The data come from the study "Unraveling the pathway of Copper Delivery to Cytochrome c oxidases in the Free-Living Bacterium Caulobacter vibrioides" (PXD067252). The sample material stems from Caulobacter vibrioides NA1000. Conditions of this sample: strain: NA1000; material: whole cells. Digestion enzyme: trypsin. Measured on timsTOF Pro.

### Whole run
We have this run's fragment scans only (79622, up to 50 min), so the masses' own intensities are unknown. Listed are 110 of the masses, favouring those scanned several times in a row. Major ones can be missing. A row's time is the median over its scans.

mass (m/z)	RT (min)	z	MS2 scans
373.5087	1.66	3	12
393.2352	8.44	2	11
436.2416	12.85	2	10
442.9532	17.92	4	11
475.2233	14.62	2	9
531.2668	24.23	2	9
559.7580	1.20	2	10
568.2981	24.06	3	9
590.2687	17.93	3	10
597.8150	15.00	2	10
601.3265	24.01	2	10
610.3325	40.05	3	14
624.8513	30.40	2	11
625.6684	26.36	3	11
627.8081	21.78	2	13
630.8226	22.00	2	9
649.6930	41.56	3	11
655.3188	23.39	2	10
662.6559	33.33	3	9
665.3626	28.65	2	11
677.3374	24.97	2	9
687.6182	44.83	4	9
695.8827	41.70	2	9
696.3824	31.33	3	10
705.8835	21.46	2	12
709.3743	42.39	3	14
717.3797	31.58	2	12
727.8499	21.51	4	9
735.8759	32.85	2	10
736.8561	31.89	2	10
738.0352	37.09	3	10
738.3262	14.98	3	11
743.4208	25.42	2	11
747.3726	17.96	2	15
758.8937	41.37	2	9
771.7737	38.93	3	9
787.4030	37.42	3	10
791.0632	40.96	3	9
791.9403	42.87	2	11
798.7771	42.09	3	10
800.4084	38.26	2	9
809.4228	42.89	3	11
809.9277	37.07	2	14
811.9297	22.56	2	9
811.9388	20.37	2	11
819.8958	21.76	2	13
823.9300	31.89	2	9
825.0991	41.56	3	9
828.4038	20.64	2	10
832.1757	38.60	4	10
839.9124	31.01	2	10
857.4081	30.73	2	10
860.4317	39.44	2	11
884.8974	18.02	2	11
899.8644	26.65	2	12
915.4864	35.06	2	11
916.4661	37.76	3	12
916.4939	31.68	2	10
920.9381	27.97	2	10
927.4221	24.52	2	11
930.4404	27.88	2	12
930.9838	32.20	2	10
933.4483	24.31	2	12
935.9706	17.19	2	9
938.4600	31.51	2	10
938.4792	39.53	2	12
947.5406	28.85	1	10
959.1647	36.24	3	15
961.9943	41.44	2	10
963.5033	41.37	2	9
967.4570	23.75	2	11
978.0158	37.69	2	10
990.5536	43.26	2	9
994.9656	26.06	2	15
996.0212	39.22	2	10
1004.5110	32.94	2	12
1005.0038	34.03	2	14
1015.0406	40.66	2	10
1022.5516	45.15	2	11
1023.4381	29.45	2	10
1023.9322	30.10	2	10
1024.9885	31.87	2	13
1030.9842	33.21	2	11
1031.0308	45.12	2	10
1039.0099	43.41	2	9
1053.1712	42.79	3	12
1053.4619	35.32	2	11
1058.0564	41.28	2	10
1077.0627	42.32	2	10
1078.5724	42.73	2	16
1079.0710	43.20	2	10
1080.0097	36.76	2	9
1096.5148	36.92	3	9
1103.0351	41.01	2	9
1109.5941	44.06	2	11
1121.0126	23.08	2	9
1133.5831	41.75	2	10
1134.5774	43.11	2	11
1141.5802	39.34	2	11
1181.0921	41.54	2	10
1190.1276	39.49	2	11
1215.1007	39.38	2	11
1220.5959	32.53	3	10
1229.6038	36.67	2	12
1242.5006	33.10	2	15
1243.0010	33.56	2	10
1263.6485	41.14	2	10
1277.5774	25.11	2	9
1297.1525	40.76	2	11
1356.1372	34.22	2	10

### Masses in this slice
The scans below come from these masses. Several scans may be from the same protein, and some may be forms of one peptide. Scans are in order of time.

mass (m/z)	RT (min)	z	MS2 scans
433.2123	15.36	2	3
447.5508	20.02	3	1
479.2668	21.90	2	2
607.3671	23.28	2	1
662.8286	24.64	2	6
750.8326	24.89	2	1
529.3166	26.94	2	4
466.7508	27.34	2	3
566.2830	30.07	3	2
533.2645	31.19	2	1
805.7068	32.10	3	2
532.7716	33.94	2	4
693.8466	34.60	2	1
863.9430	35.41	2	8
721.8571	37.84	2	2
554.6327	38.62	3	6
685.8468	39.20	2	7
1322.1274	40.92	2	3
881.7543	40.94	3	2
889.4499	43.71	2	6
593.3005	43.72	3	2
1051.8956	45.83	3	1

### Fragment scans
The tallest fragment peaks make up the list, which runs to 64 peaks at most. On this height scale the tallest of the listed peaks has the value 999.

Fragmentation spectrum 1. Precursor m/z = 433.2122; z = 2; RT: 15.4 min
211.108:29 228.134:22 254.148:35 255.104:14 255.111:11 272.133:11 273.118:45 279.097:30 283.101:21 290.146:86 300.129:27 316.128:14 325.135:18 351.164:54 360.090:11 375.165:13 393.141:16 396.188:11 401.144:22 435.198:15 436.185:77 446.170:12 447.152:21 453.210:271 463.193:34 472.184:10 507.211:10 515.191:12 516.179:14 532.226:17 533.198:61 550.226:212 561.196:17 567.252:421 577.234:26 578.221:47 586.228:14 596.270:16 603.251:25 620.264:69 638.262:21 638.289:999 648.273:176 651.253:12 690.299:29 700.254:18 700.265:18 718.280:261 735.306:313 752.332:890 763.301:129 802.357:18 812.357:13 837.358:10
Top candidate: LNANYDR - firm
Matched peaks: 290.146 y2 | 453.210 y3 | 567.252 y4 | 638.289 y5 | 752.332 y6 | 228.134 b2 | 272.133 y2-H2O | 273.118 y2-NH3 | 435.198 y3-H2O | 436.185 y3-NH3 | 550.226 y4-NH3 | 735.306 y6-NH3 | 211.108 b2-NH3 | 396.188 b4-NH3 | 279.097 int(YD) | 300.129 int(NAN) | 393.141 int(NYD) | 463.193 int(NANY)

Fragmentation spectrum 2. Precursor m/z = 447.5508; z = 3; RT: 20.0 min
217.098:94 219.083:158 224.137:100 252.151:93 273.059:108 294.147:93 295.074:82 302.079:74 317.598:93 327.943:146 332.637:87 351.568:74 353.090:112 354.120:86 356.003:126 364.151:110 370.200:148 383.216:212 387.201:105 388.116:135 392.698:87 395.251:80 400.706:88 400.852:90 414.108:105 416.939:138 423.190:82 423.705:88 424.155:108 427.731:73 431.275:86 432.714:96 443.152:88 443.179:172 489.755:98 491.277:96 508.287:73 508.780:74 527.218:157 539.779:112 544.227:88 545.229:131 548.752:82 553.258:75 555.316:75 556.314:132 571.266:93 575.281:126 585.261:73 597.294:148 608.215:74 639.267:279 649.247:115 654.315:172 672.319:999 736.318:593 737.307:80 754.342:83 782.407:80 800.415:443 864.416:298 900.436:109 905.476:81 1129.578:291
Top candidate: FDTIKPSEEM(+15.99)K - firm
Matched peaks: 294.147 y2 | 423.190 y3 | 639.267 y5 | 736.318 y6 | 864.416 y7 | 432.714 y7 2+ | 539.779 y9 2+ | 597.294 y10 2+ | 364.151 b3 | 672.319 y6-CH4SO | 800.415 y7-CH4SO | 423.705 y7-H2O 2+ | 1129.578 y10-CH4SO | 900.436 b8-H2O | 443.179 int(PSEE)

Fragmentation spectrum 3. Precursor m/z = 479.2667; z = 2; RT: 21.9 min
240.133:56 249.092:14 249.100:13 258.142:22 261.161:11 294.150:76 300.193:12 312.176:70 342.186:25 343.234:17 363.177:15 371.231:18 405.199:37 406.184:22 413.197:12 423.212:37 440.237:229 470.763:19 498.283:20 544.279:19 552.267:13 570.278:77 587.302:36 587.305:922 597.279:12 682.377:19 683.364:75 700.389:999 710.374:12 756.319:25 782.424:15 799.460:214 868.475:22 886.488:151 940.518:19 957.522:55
Top candidate: ASVLFQHR - firm
Matched peaks: 312.176 y2 | 440.237 y3 | 587.305 y4 | 294.150 y4 2+ | 700.389 y5 | 799.460 y6 | 886.488 y7 | 258.142 b3 | 371.231 b4 | 423.212 y3-NH3 | 570.278 y4-NH3 | 683.364 y5-NH3 | 342.186 y5-NH3 2+ | 782.424 y6-NH3 | 868.475 y7-H2O | 240.133 b3-H2O | 343.234 a4 | 957.522 precursor | 261.161 int(LF) | 300.193 int(SVL) | 413.197 int(FQH)

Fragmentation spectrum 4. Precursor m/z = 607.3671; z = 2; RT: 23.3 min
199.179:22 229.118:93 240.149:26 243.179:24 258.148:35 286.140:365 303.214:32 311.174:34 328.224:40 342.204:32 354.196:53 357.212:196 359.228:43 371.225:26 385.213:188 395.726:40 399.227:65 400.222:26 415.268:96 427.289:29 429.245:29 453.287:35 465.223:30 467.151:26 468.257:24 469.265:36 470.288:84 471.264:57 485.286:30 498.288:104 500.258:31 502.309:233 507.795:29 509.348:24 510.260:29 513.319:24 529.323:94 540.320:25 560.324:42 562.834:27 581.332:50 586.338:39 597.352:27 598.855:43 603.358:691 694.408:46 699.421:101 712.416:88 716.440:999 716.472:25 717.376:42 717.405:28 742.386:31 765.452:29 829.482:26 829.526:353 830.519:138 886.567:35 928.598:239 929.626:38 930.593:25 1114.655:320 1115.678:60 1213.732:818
Top candidate: VGEVIITAQKR - firm
Matched peaks: 303.214 y2 | 502.309 y4 | 603.358 y5 | 716.440 y6 | 829.526 y7 | 415.268 y7 2+ | 928.598 y8 | 529.323 y9 2+ | 1114.655 y10 | 286.140 b3 | 385.213 b4 | 498.288 b5 | 712.416 b7 | 485.286 y4-NH3 | 586.338 y5-NH3 | 699.421 y6-NH3 | 694.408 b7-H2O | 765.452 b8-H2O | 258.148 a3 | 357.212 a4 | 598.855 precursor-NH3 2+ | 1213.732 precursor | 229.118 int(EV) | 328.224 int(IIT) | 342.204 int(EVI) | 399.227 int(GEVI) | 427.289 int(VIIT) | 429.245 int(TAQK)

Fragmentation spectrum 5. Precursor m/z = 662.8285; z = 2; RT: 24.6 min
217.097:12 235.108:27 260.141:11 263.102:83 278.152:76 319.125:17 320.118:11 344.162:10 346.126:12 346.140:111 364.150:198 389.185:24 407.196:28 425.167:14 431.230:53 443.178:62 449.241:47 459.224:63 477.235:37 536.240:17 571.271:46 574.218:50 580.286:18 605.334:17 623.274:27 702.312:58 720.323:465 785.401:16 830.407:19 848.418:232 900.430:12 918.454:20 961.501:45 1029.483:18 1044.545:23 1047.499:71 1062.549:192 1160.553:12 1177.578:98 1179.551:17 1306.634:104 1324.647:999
Compared with scan 2, the neutral mass is about 15.99 Da lighter. Recurring here: that scan's b3. Moved by the same mass: scan 2's y2 to 278.152, y3 to 407.196, y5 to 623.274, y6 to 720.323, y7 to 848.418.
Top candidate: FDTIKPSEEMK - firm
Matched peaks: 278.152 y2 | 407.196 y3 | 536.240 y4 | 623.274 y5 | 720.323 y6 | 848.418 y7 | 961.501 y8 | 1062.549 y9 | 1177.578 y10 | 263.102 b2 | 364.150 b3 | 477.235 b4 | 605.334 b5 | 918.454 b8 | 1047.499 b9 | 260.141 y2-H2O | 389.185 y3-H2O | 702.312 y6-H2O | 830.407 y7-H2O | 1044.545 y9-H2O | 1160.553 y10-NH3 | 580.286 y10-H2O 2+ | 346.140 b3-H2O | 459.224 b4-H2O | 1029.483 b9-H2O | 235.108 a2 | 449.241 a4 | 1324.647 precursor | 346.126 int(SEE) | 443.178 int(PSEE) | 574.218 int(PSEEM)

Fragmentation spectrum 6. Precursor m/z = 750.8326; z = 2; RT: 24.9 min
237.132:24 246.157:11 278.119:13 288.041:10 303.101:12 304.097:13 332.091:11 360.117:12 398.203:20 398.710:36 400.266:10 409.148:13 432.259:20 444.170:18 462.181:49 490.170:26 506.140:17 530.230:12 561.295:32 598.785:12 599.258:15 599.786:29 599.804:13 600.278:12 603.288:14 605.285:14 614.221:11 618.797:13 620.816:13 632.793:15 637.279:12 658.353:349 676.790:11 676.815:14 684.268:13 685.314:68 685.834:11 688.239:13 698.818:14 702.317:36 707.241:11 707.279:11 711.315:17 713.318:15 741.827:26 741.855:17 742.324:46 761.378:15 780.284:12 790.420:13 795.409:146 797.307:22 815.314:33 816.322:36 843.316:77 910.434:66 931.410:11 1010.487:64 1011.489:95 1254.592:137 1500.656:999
Top candidate: MDGWTDHPESVAR - firm
Matched peaks: 246.157 y2 | 432.259 y4 | 561.295 y5 | 658.353 y6 | 795.409 y7 | 398.203 y7 2+ | 910.434 y8 | 1011.489 y9 | 1254.592 y11 | 685.314 y12 2+ | 304.097 b3 | 490.170 b4 | 843.316 b7 | 618.797 y11-H2O 2+ | 676.790 y12-NH3 2+ | 688.239 b6-H2O | 462.181 a4 | 815.314 a7 | 741.827 precursor-H2O 2+ | 742.324 precursor-NH3 2+ | 1500.656 precursor

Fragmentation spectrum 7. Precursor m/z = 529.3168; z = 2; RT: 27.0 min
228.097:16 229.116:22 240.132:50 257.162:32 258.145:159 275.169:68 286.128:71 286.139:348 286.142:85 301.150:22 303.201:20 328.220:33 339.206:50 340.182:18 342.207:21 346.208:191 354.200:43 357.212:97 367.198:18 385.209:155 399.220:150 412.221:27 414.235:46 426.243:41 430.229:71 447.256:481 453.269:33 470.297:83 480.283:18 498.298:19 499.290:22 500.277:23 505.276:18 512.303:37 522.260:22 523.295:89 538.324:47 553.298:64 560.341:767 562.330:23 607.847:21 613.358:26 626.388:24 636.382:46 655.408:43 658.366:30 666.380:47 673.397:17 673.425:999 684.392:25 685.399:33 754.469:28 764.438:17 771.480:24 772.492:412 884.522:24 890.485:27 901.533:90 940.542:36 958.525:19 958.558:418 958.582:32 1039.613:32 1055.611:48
Compared with scan 4, this peptide measures about 156.10 Da lighter. Shared peaks include that scan's b3, b4 and b5. Shifted by that mass: scan 4's y4 to 346.208 (y3 here), y5 to 447.256 (y4 here), y6 to 560.341 (y5 here), y7 to 673.425 (y6 here), y8 to 772.492 (y7 here).
Top candidate: VGEVIITAQK - firm
Matched peaks: 275.169 y2 | 346.208 y3 | 447.256 y4 | 560.341 y5 | 673.425 y6 | 772.492 y7 | 901.533 y8 | 958.558 y9 | 286.139 b3 | 385.209 b4 | 498.298 b5 | 257.162 y2-H2O | 430.229 y4-NH3 | 655.408 y6-H2O | 940.542 y9-H2O | 367.198 b4-H2O | 480.283 b5-H2O | 258.145 a3 | 357.212 a4 | 470.297 a5 | 301.150 int(TAQ) | 414.235 int(ITAQ)
Likely co-fragmented peptide: AAQTQAHIQIPPGPR/3 at m/z 528.96, with 426.243 y4 | 523.295 y5 | 636.382 y6 | 764.438 y7

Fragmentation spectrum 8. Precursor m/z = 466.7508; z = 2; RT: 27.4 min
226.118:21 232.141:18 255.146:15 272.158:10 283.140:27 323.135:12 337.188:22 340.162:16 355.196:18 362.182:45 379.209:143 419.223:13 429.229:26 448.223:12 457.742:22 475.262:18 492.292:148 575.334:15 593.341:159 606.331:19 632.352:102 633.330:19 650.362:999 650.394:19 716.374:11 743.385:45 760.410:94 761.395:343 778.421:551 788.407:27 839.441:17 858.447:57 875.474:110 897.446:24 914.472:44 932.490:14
Top candidate: GPQGTLFGR - firm
Matched peaks: 232.141 y2 | 379.209 y3 | 492.292 y4 | 593.341 y5 | 650.362 y6 | 778.421 y7 | 875.474 y8 | 283.140 b3 | 340.162 b4 | 362.182 y3-NH3 | 475.262 y4-NH3 | 575.334 y5-H2O | 632.352 y6-H2O | 633.330 y6-NH3 | 760.410 y7-H2O | 761.395 y7-NH3 | 858.447 y8-NH3 | 323.135 b4-NH3 | 255.146 a3 | 457.742 precursor-H2O 2+ | 932.490 precursor | 226.118 int(PQ)

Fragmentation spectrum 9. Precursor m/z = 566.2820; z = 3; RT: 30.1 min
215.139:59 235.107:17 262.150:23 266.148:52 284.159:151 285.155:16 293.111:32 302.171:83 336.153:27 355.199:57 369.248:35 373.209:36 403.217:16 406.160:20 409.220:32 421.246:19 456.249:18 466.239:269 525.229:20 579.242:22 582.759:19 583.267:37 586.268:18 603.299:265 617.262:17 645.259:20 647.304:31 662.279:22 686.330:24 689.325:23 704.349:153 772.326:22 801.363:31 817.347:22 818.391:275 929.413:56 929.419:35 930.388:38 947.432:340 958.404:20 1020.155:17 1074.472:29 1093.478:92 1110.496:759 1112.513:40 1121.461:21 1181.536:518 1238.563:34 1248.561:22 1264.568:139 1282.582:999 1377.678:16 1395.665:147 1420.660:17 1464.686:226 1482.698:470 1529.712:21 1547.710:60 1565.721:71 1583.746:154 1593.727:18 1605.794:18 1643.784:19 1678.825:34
Top candidate: LTSITAYENTHGFSR - firm
Matched peaks: 262.150 y2 | 409.220 y3 | 466.239 y4 | 603.299 y5 | 704.349 y6 | 818.391 y7 | 947.432 y8 | 1110.496 y9 | 1181.536 y10 | 1282.582 y11 | 1395.665 y12 | 1482.698 y13 | 1583.746 y14 | 215.139 b2 | 302.171 b3 | 586.268 y5-NH3 | 686.330 y6-H2O | 801.363 y7-NH3 | 929.419 y8-H2O | 1093.478 y9-NH3 | 582.759 y10-NH3 2+ | 1264.568 y11-H2O | 689.325 y12-H2O 2+ | 1464.686 y13-H2O | 284.159 b3-H2O | 235.107 int(AY) | 293.111 int(YE) | 336.153 int(TAY) | 373.209 int(SITA) | 403.217 int(TSIT)

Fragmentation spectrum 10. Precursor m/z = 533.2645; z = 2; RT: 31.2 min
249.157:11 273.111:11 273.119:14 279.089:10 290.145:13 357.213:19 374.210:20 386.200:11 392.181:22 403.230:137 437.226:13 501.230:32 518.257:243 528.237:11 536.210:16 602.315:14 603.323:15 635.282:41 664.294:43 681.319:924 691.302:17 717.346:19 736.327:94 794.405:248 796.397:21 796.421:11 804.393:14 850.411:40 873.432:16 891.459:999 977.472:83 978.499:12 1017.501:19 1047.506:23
Top candidate: SSPLYDLDR - firm
Matched peaks: 290.145 y2 | 403.230 y3 | 518.257 y4 | 681.319 y5 | 794.405 y6 | 891.459 y7 | 978.499 y8 | 273.119 y2-NH3 | 386.200 y3-NH3 | 501.230 y4-NH3 | 664.294 y5-NH3 | 437.226 y7-H2O 2+ | 374.210 int(PLY) | 392.181 int(LYD) | 602.315 int(PLYDL) | 717.346 int(PLYDLD)

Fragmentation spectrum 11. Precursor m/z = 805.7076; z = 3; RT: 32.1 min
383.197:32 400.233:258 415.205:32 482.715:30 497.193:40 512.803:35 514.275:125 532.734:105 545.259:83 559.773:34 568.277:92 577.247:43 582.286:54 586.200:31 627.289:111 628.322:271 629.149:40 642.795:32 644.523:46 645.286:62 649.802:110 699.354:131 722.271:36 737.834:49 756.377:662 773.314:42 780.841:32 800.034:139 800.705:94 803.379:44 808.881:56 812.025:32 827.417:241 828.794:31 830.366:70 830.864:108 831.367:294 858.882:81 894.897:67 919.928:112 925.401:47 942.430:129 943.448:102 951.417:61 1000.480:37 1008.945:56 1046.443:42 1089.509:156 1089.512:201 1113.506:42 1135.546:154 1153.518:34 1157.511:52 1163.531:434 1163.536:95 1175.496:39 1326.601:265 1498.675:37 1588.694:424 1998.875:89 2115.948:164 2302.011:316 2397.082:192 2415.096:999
Top candidate: LN(+0.98)ANYDRDTVYFDAGANNPQR - fair or LNAN(+0.98)YDRDTVYFDAGANNPQR - speculative
The site of the modification is ambiguous.
Matched peaks (best match): 400.233 y3 | 514.275 y4 | 628.322 y5 | 699.354 y6 | 756.377 y7 | 827.417 y8 | 942.430 y9 | 1089.509 y10 | 545.259 y10 2+ | 919.928 y16 2+ | 2115.948 y18 | 2302.011 y20 | 532.734 b9 2+ | 1163.531 b10 | 1326.601 b11 | 1588.694 b13 | 830.366 b14 2+ | 858.882 b15 2+ | 951.417 b17 2+ | 383.197 y3-NH3 | 925.401 y9-NH3 | 831.367 b7-NH3 | 1046.443 b9-H2O | 1998.875 b18-NH3 | 1135.546 a10 | 800.034 precursor-NH3 3+ | 2415.096 precursor | 830.864 b14 2+ 13C

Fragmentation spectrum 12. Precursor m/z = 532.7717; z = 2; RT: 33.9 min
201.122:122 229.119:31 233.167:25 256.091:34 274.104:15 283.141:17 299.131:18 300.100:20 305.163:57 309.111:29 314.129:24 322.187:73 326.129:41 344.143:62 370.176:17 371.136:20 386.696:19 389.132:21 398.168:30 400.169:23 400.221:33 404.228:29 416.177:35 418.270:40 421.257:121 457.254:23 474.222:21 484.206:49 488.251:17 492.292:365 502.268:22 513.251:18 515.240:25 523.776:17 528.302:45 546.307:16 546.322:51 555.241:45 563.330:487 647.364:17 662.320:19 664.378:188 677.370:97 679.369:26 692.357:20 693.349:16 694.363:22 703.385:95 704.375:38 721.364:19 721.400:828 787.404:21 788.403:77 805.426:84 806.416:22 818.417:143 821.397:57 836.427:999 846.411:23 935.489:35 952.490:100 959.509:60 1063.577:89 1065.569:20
Top candidate: DLDGTAAVFR - firm
Matched peaks: 322.187 y2 | 421.257 y3 | 492.292 y4 | 563.330 y5 | 664.378 y6 | 721.400 y7 | 836.427 y8 | 229.119 b2 | 344.143 b3 | 305.163 y2-NH3 | 404.228 y3-NH3 | 546.307 y5-NH3 | 703.385 y7-H2O | 704.375 y7-NH3 | 818.417 y8-H2O | 484.206 b5-H2O | 555.241 b6-H2O | 201.122 a2 | 256.091 int(DGT-H2O) | 274.104 int(DGT)

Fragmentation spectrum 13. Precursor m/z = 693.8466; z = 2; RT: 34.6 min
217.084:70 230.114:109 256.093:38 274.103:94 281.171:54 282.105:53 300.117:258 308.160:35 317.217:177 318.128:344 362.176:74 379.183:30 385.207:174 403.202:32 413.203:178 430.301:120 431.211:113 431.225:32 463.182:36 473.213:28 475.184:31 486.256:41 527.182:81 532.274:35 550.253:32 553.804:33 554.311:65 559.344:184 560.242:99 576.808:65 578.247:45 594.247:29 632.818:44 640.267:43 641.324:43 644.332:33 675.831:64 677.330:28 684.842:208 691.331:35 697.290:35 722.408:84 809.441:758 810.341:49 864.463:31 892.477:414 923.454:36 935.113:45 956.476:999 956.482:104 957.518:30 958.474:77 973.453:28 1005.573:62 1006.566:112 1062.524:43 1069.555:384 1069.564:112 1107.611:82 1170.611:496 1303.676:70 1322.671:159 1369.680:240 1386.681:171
Top candidate: SETIM(+15.99)SYELGLK - firm
Matched peaks: 317.217 y3 | 430.301 y4 | 559.344 y5 | 722.408 y6 | 809.441 y7 | 956.476 y8 | 1069.564 y9 | 1170.611 y10 | 217.084 b2 | 318.128 b3 | 431.211 b4 | 578.247 b5 | 892.477 y8-CH4SO | 576.808 y10-H2O 2+ | 641.324 y11-H2O 2+ | 300.117 b3-H2O | 413.203 b4-H2O | 560.242 b5-H2O | 810.341 b7-H2O | 550.253 a5 | 684.842 precursor-H2O 2+ | 1386.681 precursor | 362.176 int(TIM(+15.99)) | 527.182 int(M(+15.99)SYE)

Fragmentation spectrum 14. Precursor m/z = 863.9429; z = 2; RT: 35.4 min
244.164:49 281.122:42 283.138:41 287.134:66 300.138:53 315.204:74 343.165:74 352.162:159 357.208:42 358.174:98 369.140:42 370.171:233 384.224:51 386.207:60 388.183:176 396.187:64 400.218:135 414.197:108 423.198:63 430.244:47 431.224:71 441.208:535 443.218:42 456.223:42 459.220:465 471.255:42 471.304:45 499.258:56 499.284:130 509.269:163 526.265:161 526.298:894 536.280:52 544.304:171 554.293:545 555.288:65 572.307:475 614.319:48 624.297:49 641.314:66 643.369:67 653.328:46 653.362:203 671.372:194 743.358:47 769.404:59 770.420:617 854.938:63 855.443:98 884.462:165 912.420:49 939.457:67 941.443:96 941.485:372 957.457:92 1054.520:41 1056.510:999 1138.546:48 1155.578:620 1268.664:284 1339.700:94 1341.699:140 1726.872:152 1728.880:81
Top candidate: TASGAALVDGNPFPNAPK - firm
Matched peaks: 244.164 y2 | 315.204 y3 | 526.298 y5 | 770.420 y7 | 884.462 y8 | 941.485 y9 | 1056.510 y10 | 1155.578 y11 | 1268.664 y12 | 1339.700 y13 | 388.183 b5 | 459.220 b6 | 572.307 b7 | 671.372 b8 | 957.457 b11 | 1054.520 b12 | 509.269 y5-NH3 | 1138.546 y11-NH3 | 370.171 b5-H2O | 441.208 b6-H2O | 554.293 b7-H2O | 653.362 b8-H2O | 939.457 b11-H2O | 431.224 a6 | 854.938 precursor-H2O 2+ | 1726.872 precursor | 283.138 int(PNA) | 287.134 int(ASGA) | 456.223 int(NPFP) | 855.443 precursor-H2O 2+ 13C

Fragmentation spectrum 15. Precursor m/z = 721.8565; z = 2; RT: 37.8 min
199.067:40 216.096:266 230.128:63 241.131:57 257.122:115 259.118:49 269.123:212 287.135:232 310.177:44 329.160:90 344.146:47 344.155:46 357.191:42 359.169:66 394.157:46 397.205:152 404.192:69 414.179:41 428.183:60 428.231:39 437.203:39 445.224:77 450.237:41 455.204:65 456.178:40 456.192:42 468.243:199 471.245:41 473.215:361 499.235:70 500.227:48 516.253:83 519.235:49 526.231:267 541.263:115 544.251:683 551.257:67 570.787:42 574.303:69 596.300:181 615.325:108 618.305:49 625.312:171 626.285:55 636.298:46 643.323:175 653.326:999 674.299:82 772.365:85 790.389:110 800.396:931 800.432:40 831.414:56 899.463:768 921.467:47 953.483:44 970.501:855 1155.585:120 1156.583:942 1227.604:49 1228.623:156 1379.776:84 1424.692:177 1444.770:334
Top candidate: NTAWAVFGQASYK - firm
Matched peaks: 310.177 y2 | 397.205 y3 | 468.243 y4 | 596.300 y5 | 653.326 y6 | 800.396 y7 | 899.463 y8 | 450.237 y8 2+ | 970.501 y9 | 1156.583 y10 | 216.096 b2 | 287.135 b3 | 473.215 b4 | 544.251 b5 | 643.323 b6 | 790.389 b7 | 636.298 y6-NH3 | 953.483 y9-NH3 | 269.123 b3-H2O | 455.204 b4-H2O | 456.192 b4-NH3 | 625.312 b6-H2O | 615.325 a6 | 329.160 int(AWA) | 344.155 int(GQAS) | 357.191 int(WAV) | 404.192 int(FGQA) | 428.231 int(AWAV)

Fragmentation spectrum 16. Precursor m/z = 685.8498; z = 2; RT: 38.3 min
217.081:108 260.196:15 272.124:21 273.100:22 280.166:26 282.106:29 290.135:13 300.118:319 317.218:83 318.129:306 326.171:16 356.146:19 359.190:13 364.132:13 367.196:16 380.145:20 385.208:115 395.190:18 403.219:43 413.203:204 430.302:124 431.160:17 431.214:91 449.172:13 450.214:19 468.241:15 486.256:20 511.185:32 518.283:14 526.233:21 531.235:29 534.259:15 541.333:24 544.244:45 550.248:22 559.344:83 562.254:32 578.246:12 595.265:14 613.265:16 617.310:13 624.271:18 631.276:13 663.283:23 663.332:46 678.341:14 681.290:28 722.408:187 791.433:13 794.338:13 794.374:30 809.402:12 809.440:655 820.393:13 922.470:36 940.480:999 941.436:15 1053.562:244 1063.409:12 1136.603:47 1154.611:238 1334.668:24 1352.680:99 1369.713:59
Relative to scan 13, the neutral mass is about 15.99 Da lighter. The peaks in common include scan 13's b2, b3, b4, y3, y4, y5, y6 and y7. Moved by the same mass: scan 13's b5 to 562.254, y8 to 940.480, y9 to 1053.562, y10 to 1154.611.
Top candidate: SETIMSYELGLK - firm
Matched peaks: 260.196 y2 | 317.218 y3 | 430.302 y4 | 559.344 y5 | 722.408 y6 | 809.440 y7 | 940.480 y8 | 1053.562 y9 | 1154.611 y10 | 217.081 b2 | 318.129 b3 | 431.214 b4 | 562.254 b5 | 541.333 y5-H2O | 791.433 y7-H2O | 922.470 y8-H2O | 518.283 y9-H2O 2+ | 1136.603 y10-H2O | 300.118 b3-H2O | 413.203 b4-H2O | 544.244 b5-H2O | 631.276 b6-H2O | 794.338 b7-H2O | 290.135 a3 | 403.219 a4 | 534.259 a5 | 380.145 int(SYE) | 511.185 int(MSYE)

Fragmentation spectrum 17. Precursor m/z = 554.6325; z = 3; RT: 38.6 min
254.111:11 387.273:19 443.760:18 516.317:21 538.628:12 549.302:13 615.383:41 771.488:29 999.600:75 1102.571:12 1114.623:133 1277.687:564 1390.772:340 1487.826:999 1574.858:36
Against scan 10, this peptide measures about 596.36 Da heavier. Shifted by that mass: that scan's y3 to 999.600 (y8 here), y4 to 1114.623 (y9 here), y5 to 1277.687 (y10 here), y6 to 1390.772 (y11 here), y7 to 1487.826 (y12 here).
Top candidate: SSPLYDLDRVEVLR - firm
Matched peaks: 387.273 y3 | 516.317 y4 | 615.383 y5 | 771.488 y6 | 443.760 y7 2+ | 999.600 y8 | 1114.623 y9 | 1277.687 y10 | 1390.772 y11 | 1487.826 y12 | 1574.858 y13 | 549.302 y9-NH3 2+ | 254.111 b3-H2O

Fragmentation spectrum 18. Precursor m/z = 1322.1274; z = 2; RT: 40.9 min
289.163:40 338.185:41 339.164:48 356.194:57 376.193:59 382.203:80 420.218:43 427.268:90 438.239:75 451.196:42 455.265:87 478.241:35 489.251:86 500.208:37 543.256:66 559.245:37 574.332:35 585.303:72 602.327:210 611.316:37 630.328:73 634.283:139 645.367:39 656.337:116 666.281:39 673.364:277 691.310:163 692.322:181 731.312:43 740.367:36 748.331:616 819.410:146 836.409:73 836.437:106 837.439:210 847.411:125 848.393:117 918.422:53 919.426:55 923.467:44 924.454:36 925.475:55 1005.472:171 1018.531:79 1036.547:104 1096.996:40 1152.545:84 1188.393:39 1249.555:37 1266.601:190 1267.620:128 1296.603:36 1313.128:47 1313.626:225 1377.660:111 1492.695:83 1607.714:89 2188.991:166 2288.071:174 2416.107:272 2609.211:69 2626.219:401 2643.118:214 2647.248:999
Top candidate: LNGAVFAYSIDDPQFSAVGGGSNSNR - firm
Matched peaks: 289.163 y2 | 376.193 y3 | 634.283 y6 | 691.310 y7 | 748.331 y8 | 847.411 y9 | 918.422 y10 | 1005.472 y11 | 1152.545 y12 | 1377.660 y14 | 1492.695 y15 | 1607.714 y16 | 2188.991 y21 | 2288.071 y22 | 2416.107 y24 | 356.194 b4 | 455.265 b5 | 602.327 b6 | 673.364 b7 | 836.437 b8 | 923.467 b9 | 1036.547 b10 | 1266.601 b12 | 731.312 y8-NH3 | 338.185 b4-H2O | 339.164 b4-NH3 | 438.239 b5-NH3 | 585.303 b6-NH3 | 656.337 b7-NH3 | 819.410 b8-NH3 | 1018.531 b10-H2O | 1249.555 b12-NH3 | 427.268 a5 | 574.332 a6 | 1313.128 precursor-H2O 2+ | 1313.626 precursor-NH3 2+ | 630.328 int(PQFSAV) | 919.426 y10 13C

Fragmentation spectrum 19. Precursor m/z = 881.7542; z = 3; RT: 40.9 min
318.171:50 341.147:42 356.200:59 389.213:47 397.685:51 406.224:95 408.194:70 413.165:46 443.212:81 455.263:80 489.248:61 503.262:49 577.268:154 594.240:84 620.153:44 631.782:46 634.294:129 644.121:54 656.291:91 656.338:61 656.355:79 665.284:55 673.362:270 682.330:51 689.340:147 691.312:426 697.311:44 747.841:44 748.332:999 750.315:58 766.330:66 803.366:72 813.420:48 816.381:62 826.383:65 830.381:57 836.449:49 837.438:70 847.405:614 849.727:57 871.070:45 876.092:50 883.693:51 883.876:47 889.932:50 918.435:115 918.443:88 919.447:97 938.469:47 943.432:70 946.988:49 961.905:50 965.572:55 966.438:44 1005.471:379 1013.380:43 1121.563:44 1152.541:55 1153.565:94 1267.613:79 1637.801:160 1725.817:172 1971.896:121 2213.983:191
The same neutral mass as scan 18, in a different charge state and at about the same time. Recurring here: that scan's b7, y6, y7, y8, y9, y10, y11 and y12.
Top candidate: LNGAVFAYSIDDPQFSAVGGGSNSNR - good
Matched peaks: 577.268 y5 | 634.294 y6 | 691.312 y7 | 748.332 y8 | 847.405 y9 | 918.435 y10 | 1005.471 y11 | 1152.541 y12 | 689.340 y14 2+ | 455.263 b5 | 673.362 b7 | 1725.817 b16 | 830.381 y9-NH3 | 656.338 b7-NH3 | 876.092 precursor-NH3 3+ | 341.147 int(DPQ)

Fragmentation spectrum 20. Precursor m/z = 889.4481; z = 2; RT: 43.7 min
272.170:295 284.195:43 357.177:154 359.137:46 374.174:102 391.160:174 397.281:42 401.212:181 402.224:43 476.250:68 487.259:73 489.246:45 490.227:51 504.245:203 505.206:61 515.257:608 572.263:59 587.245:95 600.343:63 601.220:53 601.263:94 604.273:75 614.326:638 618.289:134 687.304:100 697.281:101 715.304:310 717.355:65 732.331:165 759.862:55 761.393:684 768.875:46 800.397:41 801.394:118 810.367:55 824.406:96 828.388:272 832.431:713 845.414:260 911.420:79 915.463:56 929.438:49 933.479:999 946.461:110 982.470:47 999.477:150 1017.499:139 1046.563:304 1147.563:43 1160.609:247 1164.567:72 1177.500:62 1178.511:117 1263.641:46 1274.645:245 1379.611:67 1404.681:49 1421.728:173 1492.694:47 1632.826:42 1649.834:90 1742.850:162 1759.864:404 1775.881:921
Top candidate: GAIDFNNLTAFVNEPR - firm
Matched peaks: 272.170 y2 | 401.212 y3 | 515.257 y4 | 614.326 y5 | 761.393 y6 | 832.431 y7 | 933.479 y8 | 1046.563 y9 | 1160.609 y10 | 1274.645 y11 | 1421.728 y12 | 768.875 y13 2+ | 1649.834 y14 | 357.177 b4 | 504.245 b5 | 618.289 b6 | 732.331 b7 | 845.414 b8 | 946.461 b9 | 1017.499 b10 | 1164.567 b11 | 1263.641 b12 | 915.463 y8-H2O | 1404.681 y12-NH3 | 601.263 b6-NH3 | 715.304 b7-NH3 | 828.388 b8-NH3 | 929.438 b9-NH3 | 476.250 a5 | 489.246 int(FNNL) | 490.227 int(IDFN)
Likely co-fragmented peptide: EMILLPPEC(+57.02)DFGPMK/2 at m/z 888.92, with 374.174 b3 | 487.259 b4 | 600.343 b5 | 1177.500 y10

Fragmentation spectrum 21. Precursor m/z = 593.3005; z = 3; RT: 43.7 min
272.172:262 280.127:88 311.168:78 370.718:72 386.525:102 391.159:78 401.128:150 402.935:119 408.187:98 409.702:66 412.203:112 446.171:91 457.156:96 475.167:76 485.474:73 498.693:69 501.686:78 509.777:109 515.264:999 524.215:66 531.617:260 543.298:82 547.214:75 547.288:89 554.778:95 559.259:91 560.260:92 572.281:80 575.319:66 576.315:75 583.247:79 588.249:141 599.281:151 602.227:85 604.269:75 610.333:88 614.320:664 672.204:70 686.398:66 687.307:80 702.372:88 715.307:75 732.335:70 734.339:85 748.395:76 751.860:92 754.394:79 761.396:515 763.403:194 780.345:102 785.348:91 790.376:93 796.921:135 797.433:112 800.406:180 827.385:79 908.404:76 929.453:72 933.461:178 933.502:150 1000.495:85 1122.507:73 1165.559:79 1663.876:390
The same neutral mass as scan 20, in a different charge state and at about the same time. Recurring here: that scan's b7, y2, y4, y5, y6 and y8.
Top candidate: GAIDFNNLTAFVNEPR - good
Matched peaks: 272.172 y2 | 515.264 y4 | 614.320 y5 | 761.396 y6 | 933.461 y8 | 732.335 b7 | 715.307 b7-NH3 | 929.453 b9-NH3

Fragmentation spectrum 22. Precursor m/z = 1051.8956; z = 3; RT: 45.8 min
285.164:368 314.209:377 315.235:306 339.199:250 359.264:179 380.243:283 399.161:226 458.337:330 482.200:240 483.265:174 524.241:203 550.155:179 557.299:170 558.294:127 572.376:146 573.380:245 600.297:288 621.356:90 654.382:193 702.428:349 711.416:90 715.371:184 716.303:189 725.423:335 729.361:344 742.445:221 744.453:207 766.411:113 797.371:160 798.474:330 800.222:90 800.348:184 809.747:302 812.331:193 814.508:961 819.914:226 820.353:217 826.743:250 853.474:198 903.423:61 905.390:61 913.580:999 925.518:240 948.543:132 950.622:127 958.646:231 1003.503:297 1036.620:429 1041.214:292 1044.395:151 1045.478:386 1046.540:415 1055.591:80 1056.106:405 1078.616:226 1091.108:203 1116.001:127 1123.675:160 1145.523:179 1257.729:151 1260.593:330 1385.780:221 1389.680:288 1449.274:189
Top candidate: GLGNADFDLAASQPVSIIQDEVVLENVVLK - good
Matched peaks: 359.264 y3 | 458.337 y4 | 572.376 y5 | 814.508 y7 | 913.580 y8 | 903.423 b9 | 1045.478 b11 | 1260.593 b13 | 1123.675 y10-H2O | 314.209 int(SII)

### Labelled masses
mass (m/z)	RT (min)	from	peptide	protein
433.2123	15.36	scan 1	LNANYDR	TonB-dependent receptor (A0A0H3C9P0)
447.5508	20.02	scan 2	FDTIKPSEEM(+15.99)K	TonB-dependent receptor (A0A0H3C9P0)
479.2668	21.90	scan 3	ASVLFQHR	TonB-dependent receptor (A0A0H3C9P0)
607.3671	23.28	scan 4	VGEVIITAQKR	TonB-dependent receptor (A0A0H3C9P0)
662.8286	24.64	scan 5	FDTIKPSEEMK	TonB-dependent receptor (A0A0H3C9P0)
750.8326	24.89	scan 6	MDGWTDHPESVAR	Uncharacterized protein (A0A0H3C8F9)
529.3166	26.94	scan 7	VGEVIITAQK	TonB-dependent receptor (A0A0H3C9P0)
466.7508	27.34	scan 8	GPQGTLFGR	TonB-dependent receptor (A0A0H3C9P0)
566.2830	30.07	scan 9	LTSITAYENTHGFSR	TonB-dependent receptor (A0A0H3C9P0)
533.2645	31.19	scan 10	SSPLYDLDR	TonB-dependent receptor (A0A0H3C9P0)
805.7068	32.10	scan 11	LN(+0.98)ANYDRDTVYFDAGANNPQR (site uncertain)	TonB-dependent receptor (A0A0H3C9P0)
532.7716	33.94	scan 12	DLDGTAAVFR	TonB-dependent receptor (A0A0H3C9P0)
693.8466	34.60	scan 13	SETIM(+15.99)SYELGLK	TonB-dependent receptor (A0A0H3C9P0)
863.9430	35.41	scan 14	TASGAALVDGNPFPNAPK	TonB-dependent receptor (A0A0H3C9P0)
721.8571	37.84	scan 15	NTAWAVFGQASYK	TonB-dependent receptor (A0A0H3C9P0)
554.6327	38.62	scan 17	SSPLYDLDRVEVLR	TonB-dependent receptor (A0A0H3C9P0)
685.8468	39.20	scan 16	SETIMSYELGLK	TonB-dependent receptor (A0A0H3C9P0)
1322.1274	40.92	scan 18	LNGAVFAYSIDDPQFSAVGGGSNSNR	TonB-dependent receptor (A0A0H3C9P0)
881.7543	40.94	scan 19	LNGAVFAYSIDDPQFSAVGGGSNSNR	TonB-dependent receptor (A0A0H3C9P0)
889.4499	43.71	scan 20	GAIDFNNLTAFVNEPR	TonB-dependent receptor (A0A0H3C9P0)
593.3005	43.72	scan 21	GAIDFNNLTAFVNEPR	TonB-dependent receptor (A0A0H3C9P0)
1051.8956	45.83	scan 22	GLGNADFDLAASQPVSIIQDEVVLENVVLK	TonB-dependent receptor (A0A0H3C9P0)

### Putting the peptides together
- Scans 1, 2, 3, 4, 5, 7, 8, 9, 10, 11, 12, 13, 14, 15, 16, 17, 18, 19, 20, 21 and 22: 17 peptides of TonB-dependent receptor (CCNA_02048, A0A0H3C9P0). These scans cover residues 38-48, 104-156, 165-175, 207-214, 259-268, 279-299, 318-332, 407-419, 503-514, 524-549, 606-623 and 701-716 of its 726 residues.